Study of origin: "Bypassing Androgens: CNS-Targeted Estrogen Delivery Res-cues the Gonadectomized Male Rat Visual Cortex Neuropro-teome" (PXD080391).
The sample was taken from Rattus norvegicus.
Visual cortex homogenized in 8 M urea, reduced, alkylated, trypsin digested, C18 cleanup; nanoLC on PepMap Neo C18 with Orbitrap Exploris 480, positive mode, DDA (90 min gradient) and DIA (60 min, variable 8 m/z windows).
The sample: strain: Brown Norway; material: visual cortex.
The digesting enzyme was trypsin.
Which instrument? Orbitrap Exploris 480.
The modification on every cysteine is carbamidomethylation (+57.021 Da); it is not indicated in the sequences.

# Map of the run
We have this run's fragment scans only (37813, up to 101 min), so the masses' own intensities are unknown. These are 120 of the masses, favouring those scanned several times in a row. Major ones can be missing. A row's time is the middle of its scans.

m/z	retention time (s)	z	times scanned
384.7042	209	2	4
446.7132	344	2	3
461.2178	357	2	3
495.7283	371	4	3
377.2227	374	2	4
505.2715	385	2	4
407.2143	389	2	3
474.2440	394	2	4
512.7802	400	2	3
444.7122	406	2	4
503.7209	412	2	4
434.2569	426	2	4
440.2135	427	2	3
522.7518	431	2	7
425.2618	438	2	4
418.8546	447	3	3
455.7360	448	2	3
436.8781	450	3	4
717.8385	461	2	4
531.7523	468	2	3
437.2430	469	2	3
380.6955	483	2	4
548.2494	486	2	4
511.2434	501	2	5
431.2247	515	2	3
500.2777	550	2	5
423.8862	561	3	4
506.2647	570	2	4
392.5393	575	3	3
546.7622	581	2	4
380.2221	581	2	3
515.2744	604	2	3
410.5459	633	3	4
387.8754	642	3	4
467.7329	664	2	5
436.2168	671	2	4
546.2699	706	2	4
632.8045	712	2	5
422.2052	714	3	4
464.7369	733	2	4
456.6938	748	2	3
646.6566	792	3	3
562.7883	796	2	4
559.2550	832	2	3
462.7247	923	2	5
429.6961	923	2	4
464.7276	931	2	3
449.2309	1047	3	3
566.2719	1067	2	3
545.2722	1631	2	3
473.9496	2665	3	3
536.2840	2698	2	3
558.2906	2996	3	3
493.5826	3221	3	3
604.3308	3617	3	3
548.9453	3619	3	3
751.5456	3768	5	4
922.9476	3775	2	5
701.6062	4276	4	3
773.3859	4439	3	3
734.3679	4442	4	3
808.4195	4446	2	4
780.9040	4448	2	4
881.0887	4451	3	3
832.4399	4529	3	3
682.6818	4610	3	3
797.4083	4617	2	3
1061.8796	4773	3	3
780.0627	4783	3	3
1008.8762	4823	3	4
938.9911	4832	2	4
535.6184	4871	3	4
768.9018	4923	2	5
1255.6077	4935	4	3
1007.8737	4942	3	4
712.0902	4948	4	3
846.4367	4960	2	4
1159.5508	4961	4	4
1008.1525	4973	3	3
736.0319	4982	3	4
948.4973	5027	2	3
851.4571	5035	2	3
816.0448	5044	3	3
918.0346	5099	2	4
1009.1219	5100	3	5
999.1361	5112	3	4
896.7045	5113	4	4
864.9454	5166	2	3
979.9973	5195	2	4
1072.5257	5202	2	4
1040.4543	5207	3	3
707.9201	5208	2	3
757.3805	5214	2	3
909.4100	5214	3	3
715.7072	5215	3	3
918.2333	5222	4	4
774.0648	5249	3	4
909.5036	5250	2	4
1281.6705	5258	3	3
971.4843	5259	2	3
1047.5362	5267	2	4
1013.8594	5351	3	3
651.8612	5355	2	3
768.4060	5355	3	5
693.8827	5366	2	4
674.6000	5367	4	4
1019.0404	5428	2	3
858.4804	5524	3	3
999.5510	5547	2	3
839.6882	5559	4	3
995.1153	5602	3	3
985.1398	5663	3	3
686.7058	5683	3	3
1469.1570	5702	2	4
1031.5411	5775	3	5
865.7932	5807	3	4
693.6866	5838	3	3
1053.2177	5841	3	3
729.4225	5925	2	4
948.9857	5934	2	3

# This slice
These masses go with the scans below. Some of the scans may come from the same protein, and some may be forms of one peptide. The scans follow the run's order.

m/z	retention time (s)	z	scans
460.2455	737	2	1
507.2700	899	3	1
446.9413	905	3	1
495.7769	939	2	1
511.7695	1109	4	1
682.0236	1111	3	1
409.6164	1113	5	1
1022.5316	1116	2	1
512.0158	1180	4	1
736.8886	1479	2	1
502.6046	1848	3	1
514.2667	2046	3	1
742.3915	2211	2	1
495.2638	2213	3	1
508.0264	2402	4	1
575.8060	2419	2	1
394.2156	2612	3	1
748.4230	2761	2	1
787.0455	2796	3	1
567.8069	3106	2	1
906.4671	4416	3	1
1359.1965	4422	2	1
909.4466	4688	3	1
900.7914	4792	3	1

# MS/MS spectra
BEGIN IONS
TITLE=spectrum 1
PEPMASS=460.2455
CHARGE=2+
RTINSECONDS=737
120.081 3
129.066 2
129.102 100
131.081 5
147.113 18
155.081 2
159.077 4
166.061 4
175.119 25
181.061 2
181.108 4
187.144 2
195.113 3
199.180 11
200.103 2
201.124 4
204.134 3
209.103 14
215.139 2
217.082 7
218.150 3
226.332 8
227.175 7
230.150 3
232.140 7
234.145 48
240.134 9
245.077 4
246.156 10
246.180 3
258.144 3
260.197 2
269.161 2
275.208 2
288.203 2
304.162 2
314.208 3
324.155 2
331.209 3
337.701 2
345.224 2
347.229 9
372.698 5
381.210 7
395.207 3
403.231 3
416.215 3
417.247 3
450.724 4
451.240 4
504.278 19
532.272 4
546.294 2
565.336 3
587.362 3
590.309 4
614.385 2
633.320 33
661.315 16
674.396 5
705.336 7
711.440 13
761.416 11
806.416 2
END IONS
Sequence: GTKESLER, probability 99%
Source protein: Neurofilament medium polypeptide (Nefm, P12839)
Peak assignments: 131.081 is a2, 159.077 is b2, 175.119 is y1, 269.161 is b3-H2O, 304.162 is y2, 372.698 is y6-NH3²⁺, 381.210 is y6²⁺, 416.215 is b4, 417.247 is y3, 451.240 is parent-H2O²⁺, 504.278 is y4, 633.320 is y5, 761.416 is y6

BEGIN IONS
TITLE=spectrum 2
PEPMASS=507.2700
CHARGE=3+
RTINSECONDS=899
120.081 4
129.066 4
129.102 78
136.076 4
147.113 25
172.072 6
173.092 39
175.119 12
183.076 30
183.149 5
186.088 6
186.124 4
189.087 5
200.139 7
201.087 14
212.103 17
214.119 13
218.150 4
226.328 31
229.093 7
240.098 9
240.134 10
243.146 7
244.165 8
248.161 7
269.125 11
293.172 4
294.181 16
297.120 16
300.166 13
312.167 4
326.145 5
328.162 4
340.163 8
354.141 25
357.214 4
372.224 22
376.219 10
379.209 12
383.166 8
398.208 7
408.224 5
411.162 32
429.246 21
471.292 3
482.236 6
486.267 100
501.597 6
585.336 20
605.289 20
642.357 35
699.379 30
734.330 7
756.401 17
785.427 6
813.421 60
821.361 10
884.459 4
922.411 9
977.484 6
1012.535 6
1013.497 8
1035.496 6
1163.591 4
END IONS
Sequence: KVEKITSEGGDGATK, probability 90%
Source protein: Neurofilament medium polypeptide (Nefm, P12839)
Peak assignments: 129.102 is y1-H2O, 147.113 is y1, 248.161 is y2, 357.214 is b3, 376.219 is y4, 501.597 is parent-NH3³⁺, 605.289 is y7, 734.330 is y8, 821.361 is y9, 922.411 is y10, 1012.535 is b10-NH3, 1035.496 is y11, 1163.591 is y12
Further peaks fit a co-eluting peptide: EAGGGGVGGPGAK (2+), giving 201.087 is b2, 218.150 is y2, 372.224 is y4, 429.246 is y5, 486.267 is y6, 585.336 is y7, 642.357 is y8, 699.379 is y9, 756.401 is y10, 813.421 is y11, 884.459 is y12

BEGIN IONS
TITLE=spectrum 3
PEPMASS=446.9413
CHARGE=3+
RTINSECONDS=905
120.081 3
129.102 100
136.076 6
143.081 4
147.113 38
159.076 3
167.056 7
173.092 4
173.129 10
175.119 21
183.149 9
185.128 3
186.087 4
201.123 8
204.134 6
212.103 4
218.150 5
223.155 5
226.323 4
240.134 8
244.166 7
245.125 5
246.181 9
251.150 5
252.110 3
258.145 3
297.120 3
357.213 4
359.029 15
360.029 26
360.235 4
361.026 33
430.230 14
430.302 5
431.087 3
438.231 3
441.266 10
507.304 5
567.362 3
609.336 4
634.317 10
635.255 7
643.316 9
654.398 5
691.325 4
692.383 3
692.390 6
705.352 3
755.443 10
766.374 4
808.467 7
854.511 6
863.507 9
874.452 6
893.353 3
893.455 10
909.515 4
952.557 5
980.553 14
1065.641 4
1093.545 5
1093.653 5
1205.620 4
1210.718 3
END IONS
Sequence: KVEKVTSHAIVK, probability 98%
Source protein: Neurofilament medium polypeptide (Nefm, P12839)
Peak assignments: 129.102 is y1-H2O, 147.113 is y1, 246.181 is y2, 357.213 is b3, 430.302 is y4, 441.266 is parent-NH3³⁺, 567.362 is y5, 654.398 is y6, 755.443 is y7, 854.511 is y8, 909.515 is b8, 952.557 is a9, 980.553 is b9, 1210.718 is y11

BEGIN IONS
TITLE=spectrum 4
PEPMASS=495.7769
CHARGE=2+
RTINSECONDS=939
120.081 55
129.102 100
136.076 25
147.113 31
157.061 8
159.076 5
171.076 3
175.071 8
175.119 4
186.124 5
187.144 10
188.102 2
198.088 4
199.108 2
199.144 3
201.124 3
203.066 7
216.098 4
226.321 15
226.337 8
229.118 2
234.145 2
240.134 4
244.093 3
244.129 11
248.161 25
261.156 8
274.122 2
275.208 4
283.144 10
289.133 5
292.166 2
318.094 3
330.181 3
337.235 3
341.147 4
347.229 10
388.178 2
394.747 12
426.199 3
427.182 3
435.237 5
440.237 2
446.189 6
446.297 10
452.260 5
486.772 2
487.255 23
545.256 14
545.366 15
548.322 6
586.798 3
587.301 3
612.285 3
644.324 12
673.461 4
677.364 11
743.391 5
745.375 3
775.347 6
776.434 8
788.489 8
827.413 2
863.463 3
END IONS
Sequence: SDDKVVVTK, probability 99%
Source protein: Neurofilament medium polypeptide (Nefm, P12839)
Peak assignments: 129.102 is y1-H2O, 147.113 is y1, 175.071 is a2, 203.066 is b2, 248.161 is y2, 318.094 is b3, 337.235 is y6²⁺, 347.229 is y3, 394.747 is y7²⁺, 446.189 is b4, 446.297 is y4, 452.260 is y8²⁺, 486.772 is parent-H2O²⁺, 545.256 is b5, 545.366 is y5, 644.324 is b6, 673.461 is y6, 743.391 is b7, 788.489 is y7, 827.413 is b8-NH3
Further peaks fit a co-eluting peptide: QSVELCKK (2+), giving 216.098 is b2, 275.208 is y2, 435.237 is y3, 548.322 is y4, 677.364 is y5, 776.434 is y6, 863.463 is y7

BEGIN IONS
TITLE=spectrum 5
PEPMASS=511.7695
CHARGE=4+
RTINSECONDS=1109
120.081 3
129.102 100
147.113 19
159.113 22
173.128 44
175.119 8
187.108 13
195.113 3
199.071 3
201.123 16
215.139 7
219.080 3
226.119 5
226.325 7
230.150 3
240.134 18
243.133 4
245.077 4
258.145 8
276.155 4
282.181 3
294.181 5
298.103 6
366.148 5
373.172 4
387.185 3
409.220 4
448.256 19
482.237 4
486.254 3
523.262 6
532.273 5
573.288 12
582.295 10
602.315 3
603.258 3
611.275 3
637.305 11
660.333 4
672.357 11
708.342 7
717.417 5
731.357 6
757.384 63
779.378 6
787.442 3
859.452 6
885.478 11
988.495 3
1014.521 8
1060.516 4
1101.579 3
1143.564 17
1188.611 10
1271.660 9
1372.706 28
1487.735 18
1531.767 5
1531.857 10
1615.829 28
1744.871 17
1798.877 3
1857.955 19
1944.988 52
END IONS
Sequence: VSLEKDTKEEKPQQQEK, probability 99%
Source protein: Neurofilament medium polypeptide (Nefm, P12839)
Peak assignments: 129.102 is y1-H2O, 147.113 is y1, 159.113 is a2, 173.128 is int SL-CO, 187.108 is b2, 201.123 is int SL, 215.139 is int LE-CO, 226.119 is int PQ, 230.150 is int TK, 243.133 is int LE, 258.145 is y2-H2O, 276.155 is y2, 282.181 is b3-H2O, 373.172 is int EKD, 387.185 is y3-NH3, 482.237 is int PQQQ, 486.254 is int LEKD, 532.273 is y4, 582.295 is y14³⁺, 611.275 is int PQQQE, 660.333 is y5, 672.357 is b6, 757.384 is y6, 885.478 is y7, 1014.521 is y8, 1143.564 is y9, 1271.660 is y10, 1372.706 is y11, 1487.735 is y12, 1615.829 is y13, 1744.871 is y14, 1857.955 is y15, 1944.988 is y16
Further peaks fit a co-eluting peptide: EDAANNYAR (2+), giving 175.119 is y1, 245.077 is b2, 409.220 is y3, 523.262 is y4, 637.305 is y5, 708.342 is y6, 779.378 is y7

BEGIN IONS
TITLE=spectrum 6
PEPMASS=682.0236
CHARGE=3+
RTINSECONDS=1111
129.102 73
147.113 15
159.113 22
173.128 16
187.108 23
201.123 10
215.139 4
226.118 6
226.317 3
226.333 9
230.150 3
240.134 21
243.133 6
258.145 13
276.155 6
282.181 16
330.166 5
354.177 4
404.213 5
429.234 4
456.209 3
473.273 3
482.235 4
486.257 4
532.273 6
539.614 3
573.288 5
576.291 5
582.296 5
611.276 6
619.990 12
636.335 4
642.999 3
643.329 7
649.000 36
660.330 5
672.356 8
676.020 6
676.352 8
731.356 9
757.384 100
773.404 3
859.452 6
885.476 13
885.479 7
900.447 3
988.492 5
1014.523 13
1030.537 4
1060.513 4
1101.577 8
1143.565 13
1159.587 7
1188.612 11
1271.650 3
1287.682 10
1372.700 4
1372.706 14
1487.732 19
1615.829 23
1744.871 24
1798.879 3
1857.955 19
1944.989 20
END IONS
Same neutral mass as scan 5, in a different charge state and at about the same time. Recurring here: scan 5's y10, y11, y12, y13, y14, y14³⁺, y15 and y16.
Sequence: VSLEKDTKEEKPQQQEK, probability 99%
Source protein: Neurofilament medium polypeptide (Nefm, P12839)
Peak assignments: 129.102 is y1-H2O, 147.113 is y1, 159.113 is a2, 173.128 is int SL-CO, 187.108 is b2, 201.123 is int SL, 215.139 is int LE-CO, 226.118 is int PQ, 230.150 is int TK, 243.133 is int LE, 258.145 is y2-H2O, 276.155 is y2, 282.181 is b3-H2O, 330.166 is int SLE, 354.177 is int PQQ, 404.213 is y3, 429.234 is b4, 473.273 is int KDTK, 482.235 is int PQQQ, 486.257 is int LEKD, 532.273 is y4, 582.296 is y14³⁺, 611.276 is int PQQQE, 619.990 is y15³⁺, 636.335 is y10²⁺, 649.000 is y16³⁺, 660.330 is y5, 672.356 is b6, 676.020 is parent-H2O³⁺, 676.352 is parent-NH3³⁺, 757.384 is y6, 773.404 is b7, 885.479 is y7, 1014.523 is y8, 1030.537 is b9, 1143.565 is y9, 1159.587 is b10, 1271.650 is y10, 1287.682 is b11, 1372.706 is y11, 1487.732 is y12, 1615.829 is y13, 1744.871 is y14, 1857.955 is y15, 1944.989 is y16

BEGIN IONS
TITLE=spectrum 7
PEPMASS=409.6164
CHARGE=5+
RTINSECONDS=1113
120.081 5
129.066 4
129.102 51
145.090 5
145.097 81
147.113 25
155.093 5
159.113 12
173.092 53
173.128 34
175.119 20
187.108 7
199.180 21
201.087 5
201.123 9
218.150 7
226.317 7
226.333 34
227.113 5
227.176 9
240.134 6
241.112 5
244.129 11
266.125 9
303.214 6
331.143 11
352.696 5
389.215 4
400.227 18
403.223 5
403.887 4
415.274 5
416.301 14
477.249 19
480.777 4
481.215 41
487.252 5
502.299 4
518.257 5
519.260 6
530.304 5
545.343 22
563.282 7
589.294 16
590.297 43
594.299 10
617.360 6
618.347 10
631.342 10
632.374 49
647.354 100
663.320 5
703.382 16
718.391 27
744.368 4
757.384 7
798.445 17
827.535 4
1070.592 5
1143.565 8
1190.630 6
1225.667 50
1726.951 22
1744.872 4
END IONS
Same neutral mass as scan 5, at another charge and at about the same time. Shared peaks include that scan's b2, y1, y6, y9 and y14.
Sequence: VSLEKDTKEEKPQQQEK, probability 90%
Source protein: Neurofilament medium polypeptide (Nefm, P12839)
Peak assignments: 129.102 is y1-H2O, 147.113 is y1, 159.113 is a2, 187.108 is b2, 563.282 is y9-H2O²⁺, 744.368 is y12²⁺, 757.384 is y6, 1143.565 is y9, 1744.872 is y14

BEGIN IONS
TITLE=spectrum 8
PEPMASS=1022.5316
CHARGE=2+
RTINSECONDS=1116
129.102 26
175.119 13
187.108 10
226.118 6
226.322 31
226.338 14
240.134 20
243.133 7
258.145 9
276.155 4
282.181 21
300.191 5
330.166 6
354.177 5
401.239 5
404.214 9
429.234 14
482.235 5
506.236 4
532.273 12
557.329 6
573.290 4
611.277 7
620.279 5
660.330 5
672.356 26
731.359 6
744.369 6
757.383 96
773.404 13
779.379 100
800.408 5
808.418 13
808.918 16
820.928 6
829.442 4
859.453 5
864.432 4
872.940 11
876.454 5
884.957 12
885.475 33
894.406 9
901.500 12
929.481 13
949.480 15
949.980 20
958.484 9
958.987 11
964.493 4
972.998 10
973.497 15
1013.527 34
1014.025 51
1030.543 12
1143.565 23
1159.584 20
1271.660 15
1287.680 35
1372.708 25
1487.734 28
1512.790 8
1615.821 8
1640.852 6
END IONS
The same neutral mass as scan 5, in a different charge state and at about the same time. The peaks in common include that scan's y5, y6, y7, y9, y10, y11, y12 and y13.
Sequence: VSLEKDTKEEKPQQQEK, probability 99%
Source protein: Neurofilament medium polypeptide (Nefm, P12839)
Peak assignments: 129.102 is y1-H2O, 187.108 is b2, 226.118 is int PQ, 243.133 is int LE, 258.145 is y2-H2O, 276.155 is y2, 282.181 is b3-H2O, 300.191 is b3, 330.166 is int SLE, 354.177 is int PQQ, 401.239 is a4, 404.214 is y3, 429.234 is b4, 482.235 is int PQQQ, 532.273 is y4, 557.329 is b5, 611.277 is int PQQQE, 660.330 is y5, 672.356 is b6, 744.369 is y12²⁺, 757.383 is y6, 773.404 is b7, 808.418 is y13²⁺, 808.918 is y13²⁺ isotope, 820.928 is b14²⁺, 864.432 is y14-NH3²⁺, 872.940 is y14²⁺, 884.957 is b15²⁺, 885.475 is y7, 901.500 is b8, 929.481 is y15²⁺, 949.480 is b16²⁺, 949.980 is b16²⁺ isotope, 964.493 is y16-NH3²⁺, 972.998 is y16²⁺, 973.497 is y16²⁺ isotope, 1013.527 is parent-H2O²⁺, 1014.025 is parent-NH3²⁺, 1030.543 is b9, 1143.565 is y9, 1159.584 is b10, 1271.660 is y10, 1287.680 is b11, 1372.708 is y11, 1487.734 is y12, 1512.790 is b13, 1615.821 is y13, 1640.852 is b14

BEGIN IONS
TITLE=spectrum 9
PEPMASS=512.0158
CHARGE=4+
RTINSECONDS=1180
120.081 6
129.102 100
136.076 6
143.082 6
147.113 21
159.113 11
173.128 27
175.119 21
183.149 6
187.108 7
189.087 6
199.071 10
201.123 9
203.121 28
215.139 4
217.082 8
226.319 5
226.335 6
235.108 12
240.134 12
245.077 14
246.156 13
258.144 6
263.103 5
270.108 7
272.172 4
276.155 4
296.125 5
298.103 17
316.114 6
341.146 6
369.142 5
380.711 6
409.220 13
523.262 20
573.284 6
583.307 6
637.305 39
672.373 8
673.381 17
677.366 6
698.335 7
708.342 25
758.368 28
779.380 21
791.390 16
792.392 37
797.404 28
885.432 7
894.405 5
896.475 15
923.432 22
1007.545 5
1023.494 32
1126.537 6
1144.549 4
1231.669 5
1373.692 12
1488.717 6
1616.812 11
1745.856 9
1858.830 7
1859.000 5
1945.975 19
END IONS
Sequence: VSLEKDTKEEKPQQ[Deamidated]QEK, probability 35% / VSLEKDTKEEKPQ[Deamidated]QQEK, probability 35% / VSLEKDTKEEKPQQQ[Deamidated]EK, probability 30%
The peaks do not settle the modification site.
Source protein: Neurofilament medium polypeptide (Nefm, P12839)
Peak assignments (first sequence): 129.102 is y1-H2O, 147.113 is y1, 159.113 is a2, 187.108 is b2, 258.144 is y2-H2O, 276.155 is y2, 758.368 is y6, 1126.537 is y9-H2O, 1144.549 is y9, 1373.692 is y11, 1488.717 is y12, 1616.812 is y13, 1745.856 is y14, 1945.975 is y16

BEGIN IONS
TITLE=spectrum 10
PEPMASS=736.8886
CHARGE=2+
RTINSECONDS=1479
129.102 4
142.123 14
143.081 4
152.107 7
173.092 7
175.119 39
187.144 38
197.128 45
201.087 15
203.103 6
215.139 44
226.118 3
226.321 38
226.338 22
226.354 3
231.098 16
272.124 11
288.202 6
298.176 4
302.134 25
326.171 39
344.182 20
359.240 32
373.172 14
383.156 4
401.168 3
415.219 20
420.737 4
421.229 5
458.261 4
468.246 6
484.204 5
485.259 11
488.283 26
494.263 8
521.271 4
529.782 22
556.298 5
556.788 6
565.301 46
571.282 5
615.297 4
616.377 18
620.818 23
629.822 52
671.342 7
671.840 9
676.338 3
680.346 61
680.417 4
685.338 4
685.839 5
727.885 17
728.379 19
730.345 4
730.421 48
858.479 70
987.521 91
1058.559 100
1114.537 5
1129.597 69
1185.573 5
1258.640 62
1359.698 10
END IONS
Sequence: LTEAAEQNKEAIR, probability 99%
Source protein: Neurofilament medium polypeptide (Nefm, P12839)
Peak assignments: 143.081 is int AA, 173.092 is int EA-CO, 175.119 is y1, 187.144 is a2, 197.128 is b2-H2O, 201.087 is int EA, 203.103 is int TE-CO, 215.139 is b2, 231.098 is int TE, 272.124 is int EAA, 288.202 is y2, 302.134 is int TEA, 326.171 is b3-H2O, 344.182 is b3, 359.240 is y3, 373.172 is int TEAA, 401.168 is int EAAE, 415.219 is b4, 420.737 is y7-H2O²⁺, 421.229 is y7-NH3²⁺, 468.246 is b5-H2O, 485.259 is y8-H2O²⁺, 488.283 is y4, 494.263 is y8²⁺, 521.271 is y9-NH3²⁺, 529.782 is y9²⁺, 556.298 is y10-H2O²⁺, 556.788 is y10-NH3²⁺, 565.301 is y10²⁺, 615.297 is b6, 616.377 is y5, 620.818 is y11-H2O²⁺, 629.822 is y11²⁺, 671.342 is y12-H2O²⁺, 671.840 is y12-NH3²⁺, 680.346 is y12²⁺, 727.885 is parent-H2O²⁺, 728.379 is parent-NH3²⁺, 730.421 is y6, 858.479 is y7, 987.521 is y8, 1058.559 is y9, 1114.537 is b10, 1129.597 is y10, 1185.573 is b11, 1258.640 is y11

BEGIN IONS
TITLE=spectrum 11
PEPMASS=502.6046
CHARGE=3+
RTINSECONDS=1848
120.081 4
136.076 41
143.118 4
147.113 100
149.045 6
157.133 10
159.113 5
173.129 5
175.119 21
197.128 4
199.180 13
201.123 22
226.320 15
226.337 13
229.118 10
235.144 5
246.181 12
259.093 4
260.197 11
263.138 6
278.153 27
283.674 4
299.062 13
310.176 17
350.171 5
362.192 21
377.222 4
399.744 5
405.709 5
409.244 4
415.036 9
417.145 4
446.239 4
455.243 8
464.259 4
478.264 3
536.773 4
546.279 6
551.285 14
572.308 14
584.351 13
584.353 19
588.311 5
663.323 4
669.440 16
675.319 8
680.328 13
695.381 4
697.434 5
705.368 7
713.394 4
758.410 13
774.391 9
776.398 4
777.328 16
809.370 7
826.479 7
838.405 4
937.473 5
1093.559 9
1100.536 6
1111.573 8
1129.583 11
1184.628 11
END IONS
Sequence: ALRKDIEESSMVK, probability 99%
Source protein: a variant or close relative of Neurofilament medium polypeptide (Nefm, P12839)
Peak assignments: 147.113 is y1, 157.133 is a2, 246.181 is y2, 283.674 is b5-H2O²⁺, 377.222 is y3, 446.239 is y4-H2O, 478.264 is b8²⁺, 551.285 is y5, 584.351 is b5, 669.440 is a6, 680.328 is y6, 697.434 is b6, 809.370 is y7, 826.479 is b7, 1111.573 is b10-H2O, 1129.583 is b10
Further peaks fit a co-eluting peptide: SRKESYSVYVYK (3+), giving 310.176 is y2, 409.244 is y3, 572.308 is y4, 588.311 is b5, 758.410 is y6, 838.405 is b7, 937.473 is b8, 1100.536 is b9

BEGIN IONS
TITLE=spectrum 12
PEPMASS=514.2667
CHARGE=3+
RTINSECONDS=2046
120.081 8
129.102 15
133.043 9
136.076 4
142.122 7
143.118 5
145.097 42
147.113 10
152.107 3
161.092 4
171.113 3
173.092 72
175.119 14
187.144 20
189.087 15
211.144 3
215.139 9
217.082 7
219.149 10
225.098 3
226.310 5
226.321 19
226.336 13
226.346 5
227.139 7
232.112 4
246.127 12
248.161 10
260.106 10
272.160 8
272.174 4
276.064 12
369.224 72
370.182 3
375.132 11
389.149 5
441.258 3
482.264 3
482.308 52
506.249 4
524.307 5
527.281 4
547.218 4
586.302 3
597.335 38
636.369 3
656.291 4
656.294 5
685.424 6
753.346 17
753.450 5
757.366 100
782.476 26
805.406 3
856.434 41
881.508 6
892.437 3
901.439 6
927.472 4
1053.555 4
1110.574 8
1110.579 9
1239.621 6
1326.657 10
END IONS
Sequence: ITSEGGDGATKYITK, probability 90%
Source protein: Neurofilament medium polypeptide (Nefm, P12839)
Peak assignments: 129.102 is y1-H2O, 136.076 is imm(Y), 147.113 is y1, 187.144 is a2, 215.139 is b2, 248.161 is y2, 441.258 is y8²⁺, 524.307 is y4, 527.281 is y10²⁺, 753.450 is y6, 881.508 is y8, 1053.555 is y10, 1110.579 is y11, 1239.621 is y12, 1326.657 is y13
Further peaks fit a co-eluting peptide: TAVCDIPPR (2+), giving 173.092 is b2, 175.119 is y1, 272.160 is b3, 272.174 is y2, 369.224 is y3, 482.308 is y4, 547.218 is b5, 597.335 is y5, 757.366 is y6, 856.434 is y7, 927.472 is y8

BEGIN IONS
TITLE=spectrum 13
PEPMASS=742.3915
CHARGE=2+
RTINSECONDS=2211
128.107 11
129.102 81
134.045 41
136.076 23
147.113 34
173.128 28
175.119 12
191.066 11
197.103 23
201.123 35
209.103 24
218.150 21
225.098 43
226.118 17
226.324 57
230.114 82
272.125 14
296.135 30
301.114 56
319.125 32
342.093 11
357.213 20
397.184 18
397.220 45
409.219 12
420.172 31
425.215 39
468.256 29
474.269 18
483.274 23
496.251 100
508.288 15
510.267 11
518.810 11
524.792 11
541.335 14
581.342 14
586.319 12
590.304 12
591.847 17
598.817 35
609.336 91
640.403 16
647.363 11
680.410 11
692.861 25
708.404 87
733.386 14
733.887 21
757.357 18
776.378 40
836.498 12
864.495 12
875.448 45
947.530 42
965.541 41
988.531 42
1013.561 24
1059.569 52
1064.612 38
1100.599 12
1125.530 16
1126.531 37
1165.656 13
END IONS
Sequence: VTSHAIVKEVTQGD, probability 99%
Source protein: Neurofilament medium polypeptide (Nefm, P12839)
Peak assignments: 134.045 is y1, 173.128 is a2, 191.066 is y2, 197.103 is int SH-CO, 201.123 is b2, 209.103 is int HA, 225.098 is int SH, 230.114 is int TQ, 296.135 is int SHA, 301.114 is y3-H2O, 319.125 is y3, 357.213 is int VKE, 397.184 is int TSHA, 397.220 is a4, 409.219 is int SHAI, 420.172 is y4, 425.215 is b4, 468.256 is a5, 474.269 is b9-H2O²⁺, 483.274 is b9²⁺, 496.251 is b5, 581.342 is a6, 590.304 is y11-NH3²⁺, 598.817 is y11²⁺, 609.336 is b6, 647.363 is b12²⁺, 680.410 is a7, 692.861 is y13²⁺, 708.404 is b7, 733.386 is parent-H2O²⁺, 733.887 is parent-H2O²⁺ isotope, 776.378 is y7, 836.498 is b8, 875.448 is y8, 947.530 is b9-H2O, 965.541 is b9, 988.531 is y9, 1059.569 is y10, 1064.612 is b10, 1165.656 is b11

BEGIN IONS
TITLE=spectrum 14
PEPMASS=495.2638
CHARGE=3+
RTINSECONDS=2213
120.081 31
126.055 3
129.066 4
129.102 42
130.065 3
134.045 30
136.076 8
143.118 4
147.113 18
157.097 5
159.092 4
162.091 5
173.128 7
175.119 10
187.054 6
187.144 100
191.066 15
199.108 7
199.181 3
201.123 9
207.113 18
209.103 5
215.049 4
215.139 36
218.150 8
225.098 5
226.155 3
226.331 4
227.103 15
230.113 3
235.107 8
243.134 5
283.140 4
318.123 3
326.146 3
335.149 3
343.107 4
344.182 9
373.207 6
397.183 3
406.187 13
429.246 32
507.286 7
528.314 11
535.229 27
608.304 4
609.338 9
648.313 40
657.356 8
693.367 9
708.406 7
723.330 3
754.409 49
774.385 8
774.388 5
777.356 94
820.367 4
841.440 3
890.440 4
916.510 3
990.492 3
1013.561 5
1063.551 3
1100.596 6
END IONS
Same neutral mass as scan 13, at another charge and at about the same time. Shared peaks include that scan's b2, b6, b7, y1 and y2.
Sequence: VTSHAIVKEVTQGD, probability 90%
Source protein: Neurofilament medium polypeptide (Nefm, P12839)
Peak assignments: 134.045 is y1, 173.128 is a2, 191.066 is y2, 201.123 is b2, 609.338 is b6, 708.406 is b7
Further peaks fit a co-eluting peptide: TLEIEACR (2+), giving 175.119 is y1, 215.139 is b2, 335.149 is y2, 344.182 is b3, 406.187 is y3, 535.229 is y4, 648.313 is y5, 777.356 is y6, 890.440 is y7

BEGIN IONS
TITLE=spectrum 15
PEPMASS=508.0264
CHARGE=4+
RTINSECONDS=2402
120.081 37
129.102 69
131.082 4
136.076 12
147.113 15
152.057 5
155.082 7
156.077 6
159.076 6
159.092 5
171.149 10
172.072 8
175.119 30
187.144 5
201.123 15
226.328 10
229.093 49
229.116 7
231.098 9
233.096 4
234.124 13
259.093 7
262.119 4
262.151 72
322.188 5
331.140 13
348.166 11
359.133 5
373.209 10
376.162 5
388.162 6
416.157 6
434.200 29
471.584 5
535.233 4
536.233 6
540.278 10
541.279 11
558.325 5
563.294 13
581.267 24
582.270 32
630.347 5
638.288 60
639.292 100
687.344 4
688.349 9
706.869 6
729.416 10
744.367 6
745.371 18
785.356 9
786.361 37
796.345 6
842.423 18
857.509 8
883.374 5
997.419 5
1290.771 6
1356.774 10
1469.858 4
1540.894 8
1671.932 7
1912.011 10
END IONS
Sequence: VEEMAIKEEIKVEKPEK, probability 90%
Source protein: Neurofilament medium polypeptide (Nefm, P12839)
Peak assignments: 129.102 is y1-H2O, 147.113 is y1, 201.123 is a2, 229.116 is b2, 373.209 is y3, 630.347 is y5, 729.416 is y6, 857.509 is y7, 1356.774 is y11, 1469.858 is y12, 1540.894 is y13, 1671.932 is y14, 1912.011 is y16-H2O
Further peaks fit a co-eluting peptide: GGNFGFGDSR (2+), giving 175.119 is y1, 229.093 is b3, 262.151 is y2, 376.162 is b4, 434.200 is y4, 581.267 is y5, 638.288 is y6, 785.356 is y7

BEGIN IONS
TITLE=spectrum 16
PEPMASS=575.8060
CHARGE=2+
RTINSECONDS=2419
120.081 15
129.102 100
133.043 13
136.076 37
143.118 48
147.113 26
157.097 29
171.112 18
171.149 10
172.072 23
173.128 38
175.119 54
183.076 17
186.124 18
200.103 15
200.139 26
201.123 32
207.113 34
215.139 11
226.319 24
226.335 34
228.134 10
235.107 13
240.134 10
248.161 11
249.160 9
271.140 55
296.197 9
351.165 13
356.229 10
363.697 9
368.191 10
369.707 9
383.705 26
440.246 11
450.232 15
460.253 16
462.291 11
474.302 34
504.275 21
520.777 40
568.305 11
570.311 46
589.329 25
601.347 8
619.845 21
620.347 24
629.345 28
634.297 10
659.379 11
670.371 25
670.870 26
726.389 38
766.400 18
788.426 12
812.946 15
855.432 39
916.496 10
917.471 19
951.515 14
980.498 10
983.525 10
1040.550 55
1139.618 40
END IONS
Sequence: AVEEM[Oxidation]ITITK, probability 90%
Source protein: Neurofilament medium polypeptide (Nefm, P12839)
Peak assignments: 129.102 is y1-H2O, 143.118 is a2, 147.113 is y1, 171.112 is b2, 248.161 is y2, 462.291 is y4, 916.496 is y8-CH4SO, 980.498 is y8

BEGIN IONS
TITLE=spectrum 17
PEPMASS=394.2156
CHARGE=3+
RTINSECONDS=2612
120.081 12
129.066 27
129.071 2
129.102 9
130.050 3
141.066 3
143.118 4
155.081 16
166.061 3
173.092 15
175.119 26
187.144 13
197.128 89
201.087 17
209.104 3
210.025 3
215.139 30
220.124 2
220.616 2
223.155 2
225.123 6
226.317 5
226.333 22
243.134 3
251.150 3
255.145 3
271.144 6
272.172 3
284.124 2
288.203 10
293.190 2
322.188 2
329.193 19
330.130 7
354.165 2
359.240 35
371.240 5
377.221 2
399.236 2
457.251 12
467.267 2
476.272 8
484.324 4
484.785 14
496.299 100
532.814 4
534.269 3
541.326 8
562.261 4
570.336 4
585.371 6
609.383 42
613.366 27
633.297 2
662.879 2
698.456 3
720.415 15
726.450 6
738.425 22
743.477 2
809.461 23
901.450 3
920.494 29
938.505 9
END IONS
Sequence: EIEAEIHALR, probability 99%
Source protein: Neurofilament medium polypeptide (Nefm, P12839)
Peak assignments: 173.092 is int EA-CO, 175.119 is y1, 201.087 is int EA, 209.104 is int HA, 215.139 is a2, 223.155 is int IH-CO, 225.123 is b2-H2O, 243.134 is b2, 251.150 is int IH, 288.203 is y2, 322.188 is int IHA, 330.130 is int EAE, 354.165 is b3-H2O, 359.240 is y3, 496.299 is y4, 609.383 is y5, 720.415 is y6-H2O, 738.425 is y6, 809.461 is y7, 920.494 is y8-H2O, 938.505 is y8
Further peaks fit a co-eluting peptide: TIRLELQGPR (3+), giving 272.172 is y2, 329.193 is y3, 371.240 is b3, 457.251 is y4, 484.324 is b4, 570.336 is y5, 613.366 is b5, 726.450 is b6

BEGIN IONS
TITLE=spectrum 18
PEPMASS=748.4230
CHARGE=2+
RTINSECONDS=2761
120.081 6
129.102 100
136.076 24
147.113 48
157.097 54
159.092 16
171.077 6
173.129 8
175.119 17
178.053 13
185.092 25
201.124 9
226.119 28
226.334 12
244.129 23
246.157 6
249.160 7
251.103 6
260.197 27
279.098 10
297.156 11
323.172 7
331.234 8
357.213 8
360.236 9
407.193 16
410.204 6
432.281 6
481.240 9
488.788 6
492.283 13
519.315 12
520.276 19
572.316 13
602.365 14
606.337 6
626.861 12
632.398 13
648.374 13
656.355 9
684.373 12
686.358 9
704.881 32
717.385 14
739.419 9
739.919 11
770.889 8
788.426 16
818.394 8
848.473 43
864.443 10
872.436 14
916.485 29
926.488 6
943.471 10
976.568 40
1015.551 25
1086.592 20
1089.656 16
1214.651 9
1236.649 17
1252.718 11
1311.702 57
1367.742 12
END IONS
Sequence: KDYLKTDISTALK, probability 99%
Source protein: Neurofilament medium polypeptide (Nefm, P12839)
Peak assignments: 129.102 is y1-H2O, 136.076 is imm(Y), 147.113 is y1, 226.119 is b2-H2O, 244.129 is b2, 260.197 is y2, 331.234 is y3, 407.193 is b3, 432.281 is y4, 488.788 is y9²⁺, 492.283 is a4, 519.315 is y5, 520.276 is b4, 626.861 is y11²⁺, 632.398 is y6, 648.374 is b5, 684.373 is y12²⁺, 739.419 is parent-H2O²⁺, 739.919 is parent-H2O²⁺ isotope, 848.473 is y8, 864.443 is b7, 976.568 is y9, 1089.656 is y10, 1236.649 is b11, 1252.718 is y11, 1367.742 is y12
Further peaks fit a co-eluting peptide: SPPQAVQADVSLQR (2+), giving 175.119 is y1, 185.092 is b2, 410.204 is b4, 481.240 is b5, 602.365 is y5, 717.385 is y6, 788.426 is y7, 916.485 is y8, 1015.551 is y9, 1086.592 is y10, 1214.651 is y11, 1311.702 is y12

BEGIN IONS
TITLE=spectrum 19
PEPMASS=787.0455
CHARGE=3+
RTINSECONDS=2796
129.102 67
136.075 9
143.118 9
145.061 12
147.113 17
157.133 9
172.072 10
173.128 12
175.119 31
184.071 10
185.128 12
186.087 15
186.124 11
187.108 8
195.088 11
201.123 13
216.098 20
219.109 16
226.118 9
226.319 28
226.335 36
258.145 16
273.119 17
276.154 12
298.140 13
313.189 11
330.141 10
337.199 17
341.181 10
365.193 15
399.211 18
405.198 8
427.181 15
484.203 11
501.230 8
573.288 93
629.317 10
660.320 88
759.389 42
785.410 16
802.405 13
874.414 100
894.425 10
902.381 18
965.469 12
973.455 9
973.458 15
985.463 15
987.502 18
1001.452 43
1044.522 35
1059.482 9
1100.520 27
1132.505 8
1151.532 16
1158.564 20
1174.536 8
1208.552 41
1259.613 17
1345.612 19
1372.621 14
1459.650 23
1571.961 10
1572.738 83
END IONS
Sequence: GSGQEEEKGVVTNGLDVSPAEEK, probability 99%
Source protein: Neurofilament medium polypeptide (Nefm, P12839)
Peak assignments: 129.102 is y1-H2O, 145.061 is b2, 147.113 is y1, 172.072 is int NG, 173.128 is int VT-CO, 184.071 is b3-H2O, 186.087 is int GQ, 186.124 is int KG, 187.108 is int VS, 201.123 is int VT, 216.098 is int TN, 258.145 is y2-H2O, 273.119 is int SGQ, 276.154 is y2, 298.140 is int PAE, 330.141 is b4, 405.198 is y3, 427.181 is int PAEE, 501.230 is b10²⁺, 573.288 is y5, 660.320 is y6, 759.389 is y7, 874.414 is y8, 902.381 is b9, 973.458 is a10, 987.502 is y9, 1001.452 is b10, 1044.522 is y10, 1100.520 is b11, 1158.564 is y11, 1259.613 is y12, 1372.621 is b14

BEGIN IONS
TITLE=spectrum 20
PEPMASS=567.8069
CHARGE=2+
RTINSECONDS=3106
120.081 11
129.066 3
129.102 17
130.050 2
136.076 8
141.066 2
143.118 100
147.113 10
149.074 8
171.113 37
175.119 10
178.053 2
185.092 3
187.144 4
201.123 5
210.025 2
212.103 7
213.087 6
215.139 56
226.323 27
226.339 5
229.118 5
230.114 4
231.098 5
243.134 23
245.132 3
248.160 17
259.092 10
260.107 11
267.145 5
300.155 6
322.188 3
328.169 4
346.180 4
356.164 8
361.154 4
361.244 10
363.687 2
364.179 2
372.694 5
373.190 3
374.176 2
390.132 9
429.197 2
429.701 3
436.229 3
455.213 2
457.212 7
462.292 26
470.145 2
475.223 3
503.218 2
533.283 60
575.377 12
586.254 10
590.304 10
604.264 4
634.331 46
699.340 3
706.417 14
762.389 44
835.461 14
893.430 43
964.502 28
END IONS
Against scan 16, the neutral mass is about 16.00 Da lighter. The peaks in common include that scan's b2, y1, y2 and y4. Moved by the same mass: that scan's y8 to 964.502.
Sequence: AVEEMITITK, probability 99%
Source protein: Neurofilament medium polypeptide (Nefm, P12839)
Peak assignments: 129.102 is y1-H2O, 143.118 is a2, 147.113 is y1, 171.113 is b2, 248.160 is y2, 300.155 is b3, 328.169 is int MIT-H2O, 346.180 is int MIT, 361.244 is y3, 390.132 is int EEM, 429.197 is b4, 462.292 is y4, 475.223 is int EMIT, 503.218 is int EEMI, 575.377 is y5, 706.417 is y6, 835.461 is y7, 964.502 is y8
Further peaks fit a co-eluting peptide: ELMQTPNFR (2+), giving 175.119 is y1, 243.134 is b2, 322.188 is y2, 374.176 is b3, 436.229 is y3, 533.283 is y4, 634.331 is y5, 762.389 is y6, 893.430 is y7

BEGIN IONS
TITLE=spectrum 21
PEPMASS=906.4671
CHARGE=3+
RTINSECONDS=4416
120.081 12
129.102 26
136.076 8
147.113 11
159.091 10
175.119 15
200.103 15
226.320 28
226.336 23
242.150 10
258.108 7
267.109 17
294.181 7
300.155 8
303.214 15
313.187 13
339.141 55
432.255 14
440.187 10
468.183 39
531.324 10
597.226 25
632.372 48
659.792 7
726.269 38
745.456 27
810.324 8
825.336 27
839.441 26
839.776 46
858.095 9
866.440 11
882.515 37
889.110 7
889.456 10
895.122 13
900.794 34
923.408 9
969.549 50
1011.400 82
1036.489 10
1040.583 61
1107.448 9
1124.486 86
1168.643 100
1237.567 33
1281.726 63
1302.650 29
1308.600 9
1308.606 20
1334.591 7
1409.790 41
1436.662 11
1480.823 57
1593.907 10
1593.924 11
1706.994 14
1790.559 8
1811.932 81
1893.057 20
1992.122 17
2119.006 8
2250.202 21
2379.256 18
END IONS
Sequence: SNHEEEVADLLAQIQASHITVERK, probability 99%
Source protein: Neurofilament medium polypeptide (Nefm, P12839)
Peak assignments: 129.102 is y1-H2O, 147.113 is y1, 200.103 is int AQ, 242.150 is int QI, 267.109 is int HE, 300.155 is int EVA, 303.214 is y2, 313.187 is int LAQ, 339.141 is b3, 432.255 is y3, 440.187 is a4, 468.183 is b4, 531.324 is y4, 597.226 is b5, 632.372 is y5, 726.269 is b6, 745.456 is y6, 825.336 is b7, 839.441 is y22³⁺, 839.776 is y22³⁺ isotope, 882.515 is y7, 900.794 is parent-NH3³⁺, 969.549 is y8, 1011.400 is b9, 1040.583 is y9, 1124.486 is b10, 1168.643 is y10, 1237.567 is b11, 1281.726 is y11, 1308.606 is b12, 1409.790 is y12, 1436.662 is b13, 1480.823 is y13, 1593.907 is y14, 1706.994 is y15, 1893.057 is y17, 1992.122 is y18, 2250.202 is y20, 2379.256 is y21

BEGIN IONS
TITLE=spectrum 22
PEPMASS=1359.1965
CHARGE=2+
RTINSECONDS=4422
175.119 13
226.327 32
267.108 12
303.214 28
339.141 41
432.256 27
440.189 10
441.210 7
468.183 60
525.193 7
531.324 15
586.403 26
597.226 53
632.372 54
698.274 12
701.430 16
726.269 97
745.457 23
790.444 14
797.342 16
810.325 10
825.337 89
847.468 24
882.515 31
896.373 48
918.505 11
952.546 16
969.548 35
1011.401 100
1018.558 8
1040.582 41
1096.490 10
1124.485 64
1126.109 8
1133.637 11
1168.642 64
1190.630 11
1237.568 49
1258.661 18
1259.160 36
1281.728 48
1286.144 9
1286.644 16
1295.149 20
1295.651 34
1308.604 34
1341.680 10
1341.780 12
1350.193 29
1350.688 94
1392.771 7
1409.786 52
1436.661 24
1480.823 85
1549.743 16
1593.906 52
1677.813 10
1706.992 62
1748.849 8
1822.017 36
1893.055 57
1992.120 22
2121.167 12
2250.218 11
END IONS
Same neutral mass as scan 21, at another charge and at about the same time. Recurring here: scan 21's y11, y12, y13, y14, y15, y17, y18 and y20.
Sequence: SNHEEEVADLLAQIQASHITVERK, probability 99%
Source protein: Neurofilament medium polypeptide (Nefm, P12839)
Peak assignments: 267.108 is int HE, 303.214 is y2, 339.141 is b3, 432.256 is y3, 440.189 is a4, 468.183 is b4, 525.193 is int HEEE, 531.324 is y4, 597.226 is b5, 632.372 is y5, 698.274 is a6, 726.269 is b6, 745.457 is y6, 797.342 is a7, 825.337 is b7, 882.515 is y7, 896.373 is b8, 969.548 is y8, 1011.401 is b9, 1040.582 is y9, 1096.490 is a10, 1124.485 is b10, 1168.642 is y10, 1237.568 is b11, 1258.661 is y22²⁺, 1259.160 is y22²⁺ isotope, 1281.728 is y11, 1286.144 is b23²⁺, 1286.644 is b23²⁺ isotope, 1308.604 is b12, 1350.193 is parent-H2O²⁺, 1350.688 is parent-NH3²⁺, 1392.771 is y12-NH3, 1409.786 is y12, 1436.661 is b13, 1480.823 is y13, 1549.743 is b14, 1593.906 is y14, 1677.813 is b15, 1706.992 is y15, 1748.849 is b16, 1822.017 is y16, 1893.055 is y17, 1992.120 is y18, 2121.167 is y19, 2250.218 is y20

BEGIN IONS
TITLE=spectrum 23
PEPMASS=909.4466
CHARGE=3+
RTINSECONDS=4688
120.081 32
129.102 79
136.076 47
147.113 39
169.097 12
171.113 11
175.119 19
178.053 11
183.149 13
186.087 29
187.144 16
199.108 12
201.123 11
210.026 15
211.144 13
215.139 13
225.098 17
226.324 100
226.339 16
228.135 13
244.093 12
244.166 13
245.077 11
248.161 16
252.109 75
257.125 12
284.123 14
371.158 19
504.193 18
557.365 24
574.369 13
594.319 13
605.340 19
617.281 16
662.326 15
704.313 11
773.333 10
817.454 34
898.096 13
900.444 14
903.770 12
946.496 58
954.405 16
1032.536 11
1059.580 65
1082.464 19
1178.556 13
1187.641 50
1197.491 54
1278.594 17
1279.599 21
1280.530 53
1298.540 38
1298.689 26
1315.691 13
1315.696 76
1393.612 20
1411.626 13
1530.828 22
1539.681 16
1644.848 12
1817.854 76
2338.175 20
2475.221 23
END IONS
Sequence: HNHDLSSYQDTIQQLENELRGTK, probability 99%
Source protein: Neurofilament medium polypeptide (Nefm, P12839)
Peak assignments: 129.102 is y1-H2O, 136.076 is imm(Y), 147.113 is y1, 187.144 is int TI-CO, 201.123 is int LS, 215.139 is int TI, 244.093 is int QD, 248.161 is y2, 252.109 is b2, 257.125 is int QQ, 371.158 is b3-H2O, 504.193 is b4, 574.369 is y5, 594.319 is y10²⁺, 617.281 is b5, 704.313 is b6, 773.333 is b7-H2O, 817.454 is y7, 903.770 is parent-NH3³⁺, 946.496 is y8, 954.405 is b8, 1059.580 is y9, 1082.464 is b9, 1187.641 is y10, 1197.491 is b10, 1280.530 is b11-H2O, 1298.540 is b11, 1315.696 is y11, 1393.612 is b12-H2O, 1411.626 is b12, 1539.681 is b13, 1644.848 is y14, 2338.175 is y20, 2475.221 is y21

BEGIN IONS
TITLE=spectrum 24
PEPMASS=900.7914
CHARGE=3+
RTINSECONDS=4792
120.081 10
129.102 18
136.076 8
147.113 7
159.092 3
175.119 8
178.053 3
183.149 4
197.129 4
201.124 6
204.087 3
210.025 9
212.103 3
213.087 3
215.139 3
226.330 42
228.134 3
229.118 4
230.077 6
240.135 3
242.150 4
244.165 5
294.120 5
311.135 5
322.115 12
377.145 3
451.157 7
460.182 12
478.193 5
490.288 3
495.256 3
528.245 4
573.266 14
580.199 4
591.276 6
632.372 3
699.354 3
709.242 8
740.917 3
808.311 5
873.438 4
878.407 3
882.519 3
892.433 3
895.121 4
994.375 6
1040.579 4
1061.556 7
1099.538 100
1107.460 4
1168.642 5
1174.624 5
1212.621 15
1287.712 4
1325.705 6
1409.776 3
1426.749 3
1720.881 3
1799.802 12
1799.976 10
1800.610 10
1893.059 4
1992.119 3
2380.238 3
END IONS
Compared with scan 22, this peptide measures about 17.03 Da lighter. The peaks in common include that scan's y5, y7, y9, y10, y12, y17 and y18. Moved by the same mass: scan 22's b3 to 322.115, b4 to 451.157, b5 to 580.199, b6 to 709.242, b7 to 808.311.
Sequence: SN[Ammonia-loss]HEEEVADLLAQIQASHITVERK, probability 70% / something unlisted, probability 30%
Source protein: Neurofilament medium polypeptide (Nefm, P12839), if the peptide is right
Peak assignments: 129.102 is y1-H2O, 147.113 is y1, 294.120 is a3, 322.115 is b3, 451.157 is b4, 580.199 is b5, 632.372 is y5, 709.242 is b6, 740.917 is y13²⁺, 808.311 is b7, 882.519 is y7, 895.121 is parent-NH3³⁺, 994.375 is b9, 1040.579 is y9, 1107.460 is b10, 1168.642 is y10, 1409.776 is y12, 1893.059 is y17, 1992.119 is y18

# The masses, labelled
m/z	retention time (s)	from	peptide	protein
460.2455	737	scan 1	GTKESLER	Nefm
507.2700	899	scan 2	KVEKITSEGGDGATK	Nefm
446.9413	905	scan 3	KVEKVTSHAIVK	Nefm
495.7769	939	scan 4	SDDKVVVTK	Nefm
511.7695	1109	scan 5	VSLEKDTKEEKPQQQEK	Nefm
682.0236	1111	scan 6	VSLEKDTKEEKPQQQEK	Nefm
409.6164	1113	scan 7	VSLEKDTKEEKPQQQEK	Nefm
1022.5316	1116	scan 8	VSLEKDTKEEKPQQQEK	Nefm
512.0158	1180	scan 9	VSLEKDTKEEKPQQ[Deamidated]QEK (site uncertain)	Nefm
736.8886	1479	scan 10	LTEAAEQNKEAIR	Nefm
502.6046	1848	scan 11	ALRKDIEESSMVK	a variant or close relative of Nefm
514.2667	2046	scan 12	ITSEGGDGATKYITK	Nefm
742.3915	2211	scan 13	VTSHAIVKEVTQGD	Nefm
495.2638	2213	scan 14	VTSHAIVKEVTQGD	Nefm
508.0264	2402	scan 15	VEEMAIKEEIKVEKPEK	Nefm
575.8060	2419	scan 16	AVEEM[Oxidation]ITITK	Nefm
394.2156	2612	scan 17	EIEAEIHALR	Nefm
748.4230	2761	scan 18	KDYLKTDISTALK	Nefm
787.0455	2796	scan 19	GSGQEEEKGVVTNGLDVSPAEEK	Nefm
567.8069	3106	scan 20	AVEEMITITK	Nefm
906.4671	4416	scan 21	SNHEEEVADLLAQIQASHITVERK	Nefm
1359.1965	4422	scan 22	SNHEEEVADLLAQIQASHITVERK	Nefm
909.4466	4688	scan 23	HNHDLSSYQDTIQQLENELRGTK	Nefm
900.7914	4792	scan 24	SN[Ammonia-loss]HEEEVADLLAQIQASHITVERK (uncertain)	Nefm, if the peptide is right

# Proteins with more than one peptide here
- Scans 1, 2, 3, 4, 5, 6, 7, 8, 9, 10, 11, 12, 13, 14, 15, 16, 17, 18, 19, 20, 21, 22 and 23: 16 peptides of Neurofilament medium polypeptide (Nefm, P12839) or of its close relatives. Scan 24 may belong here too.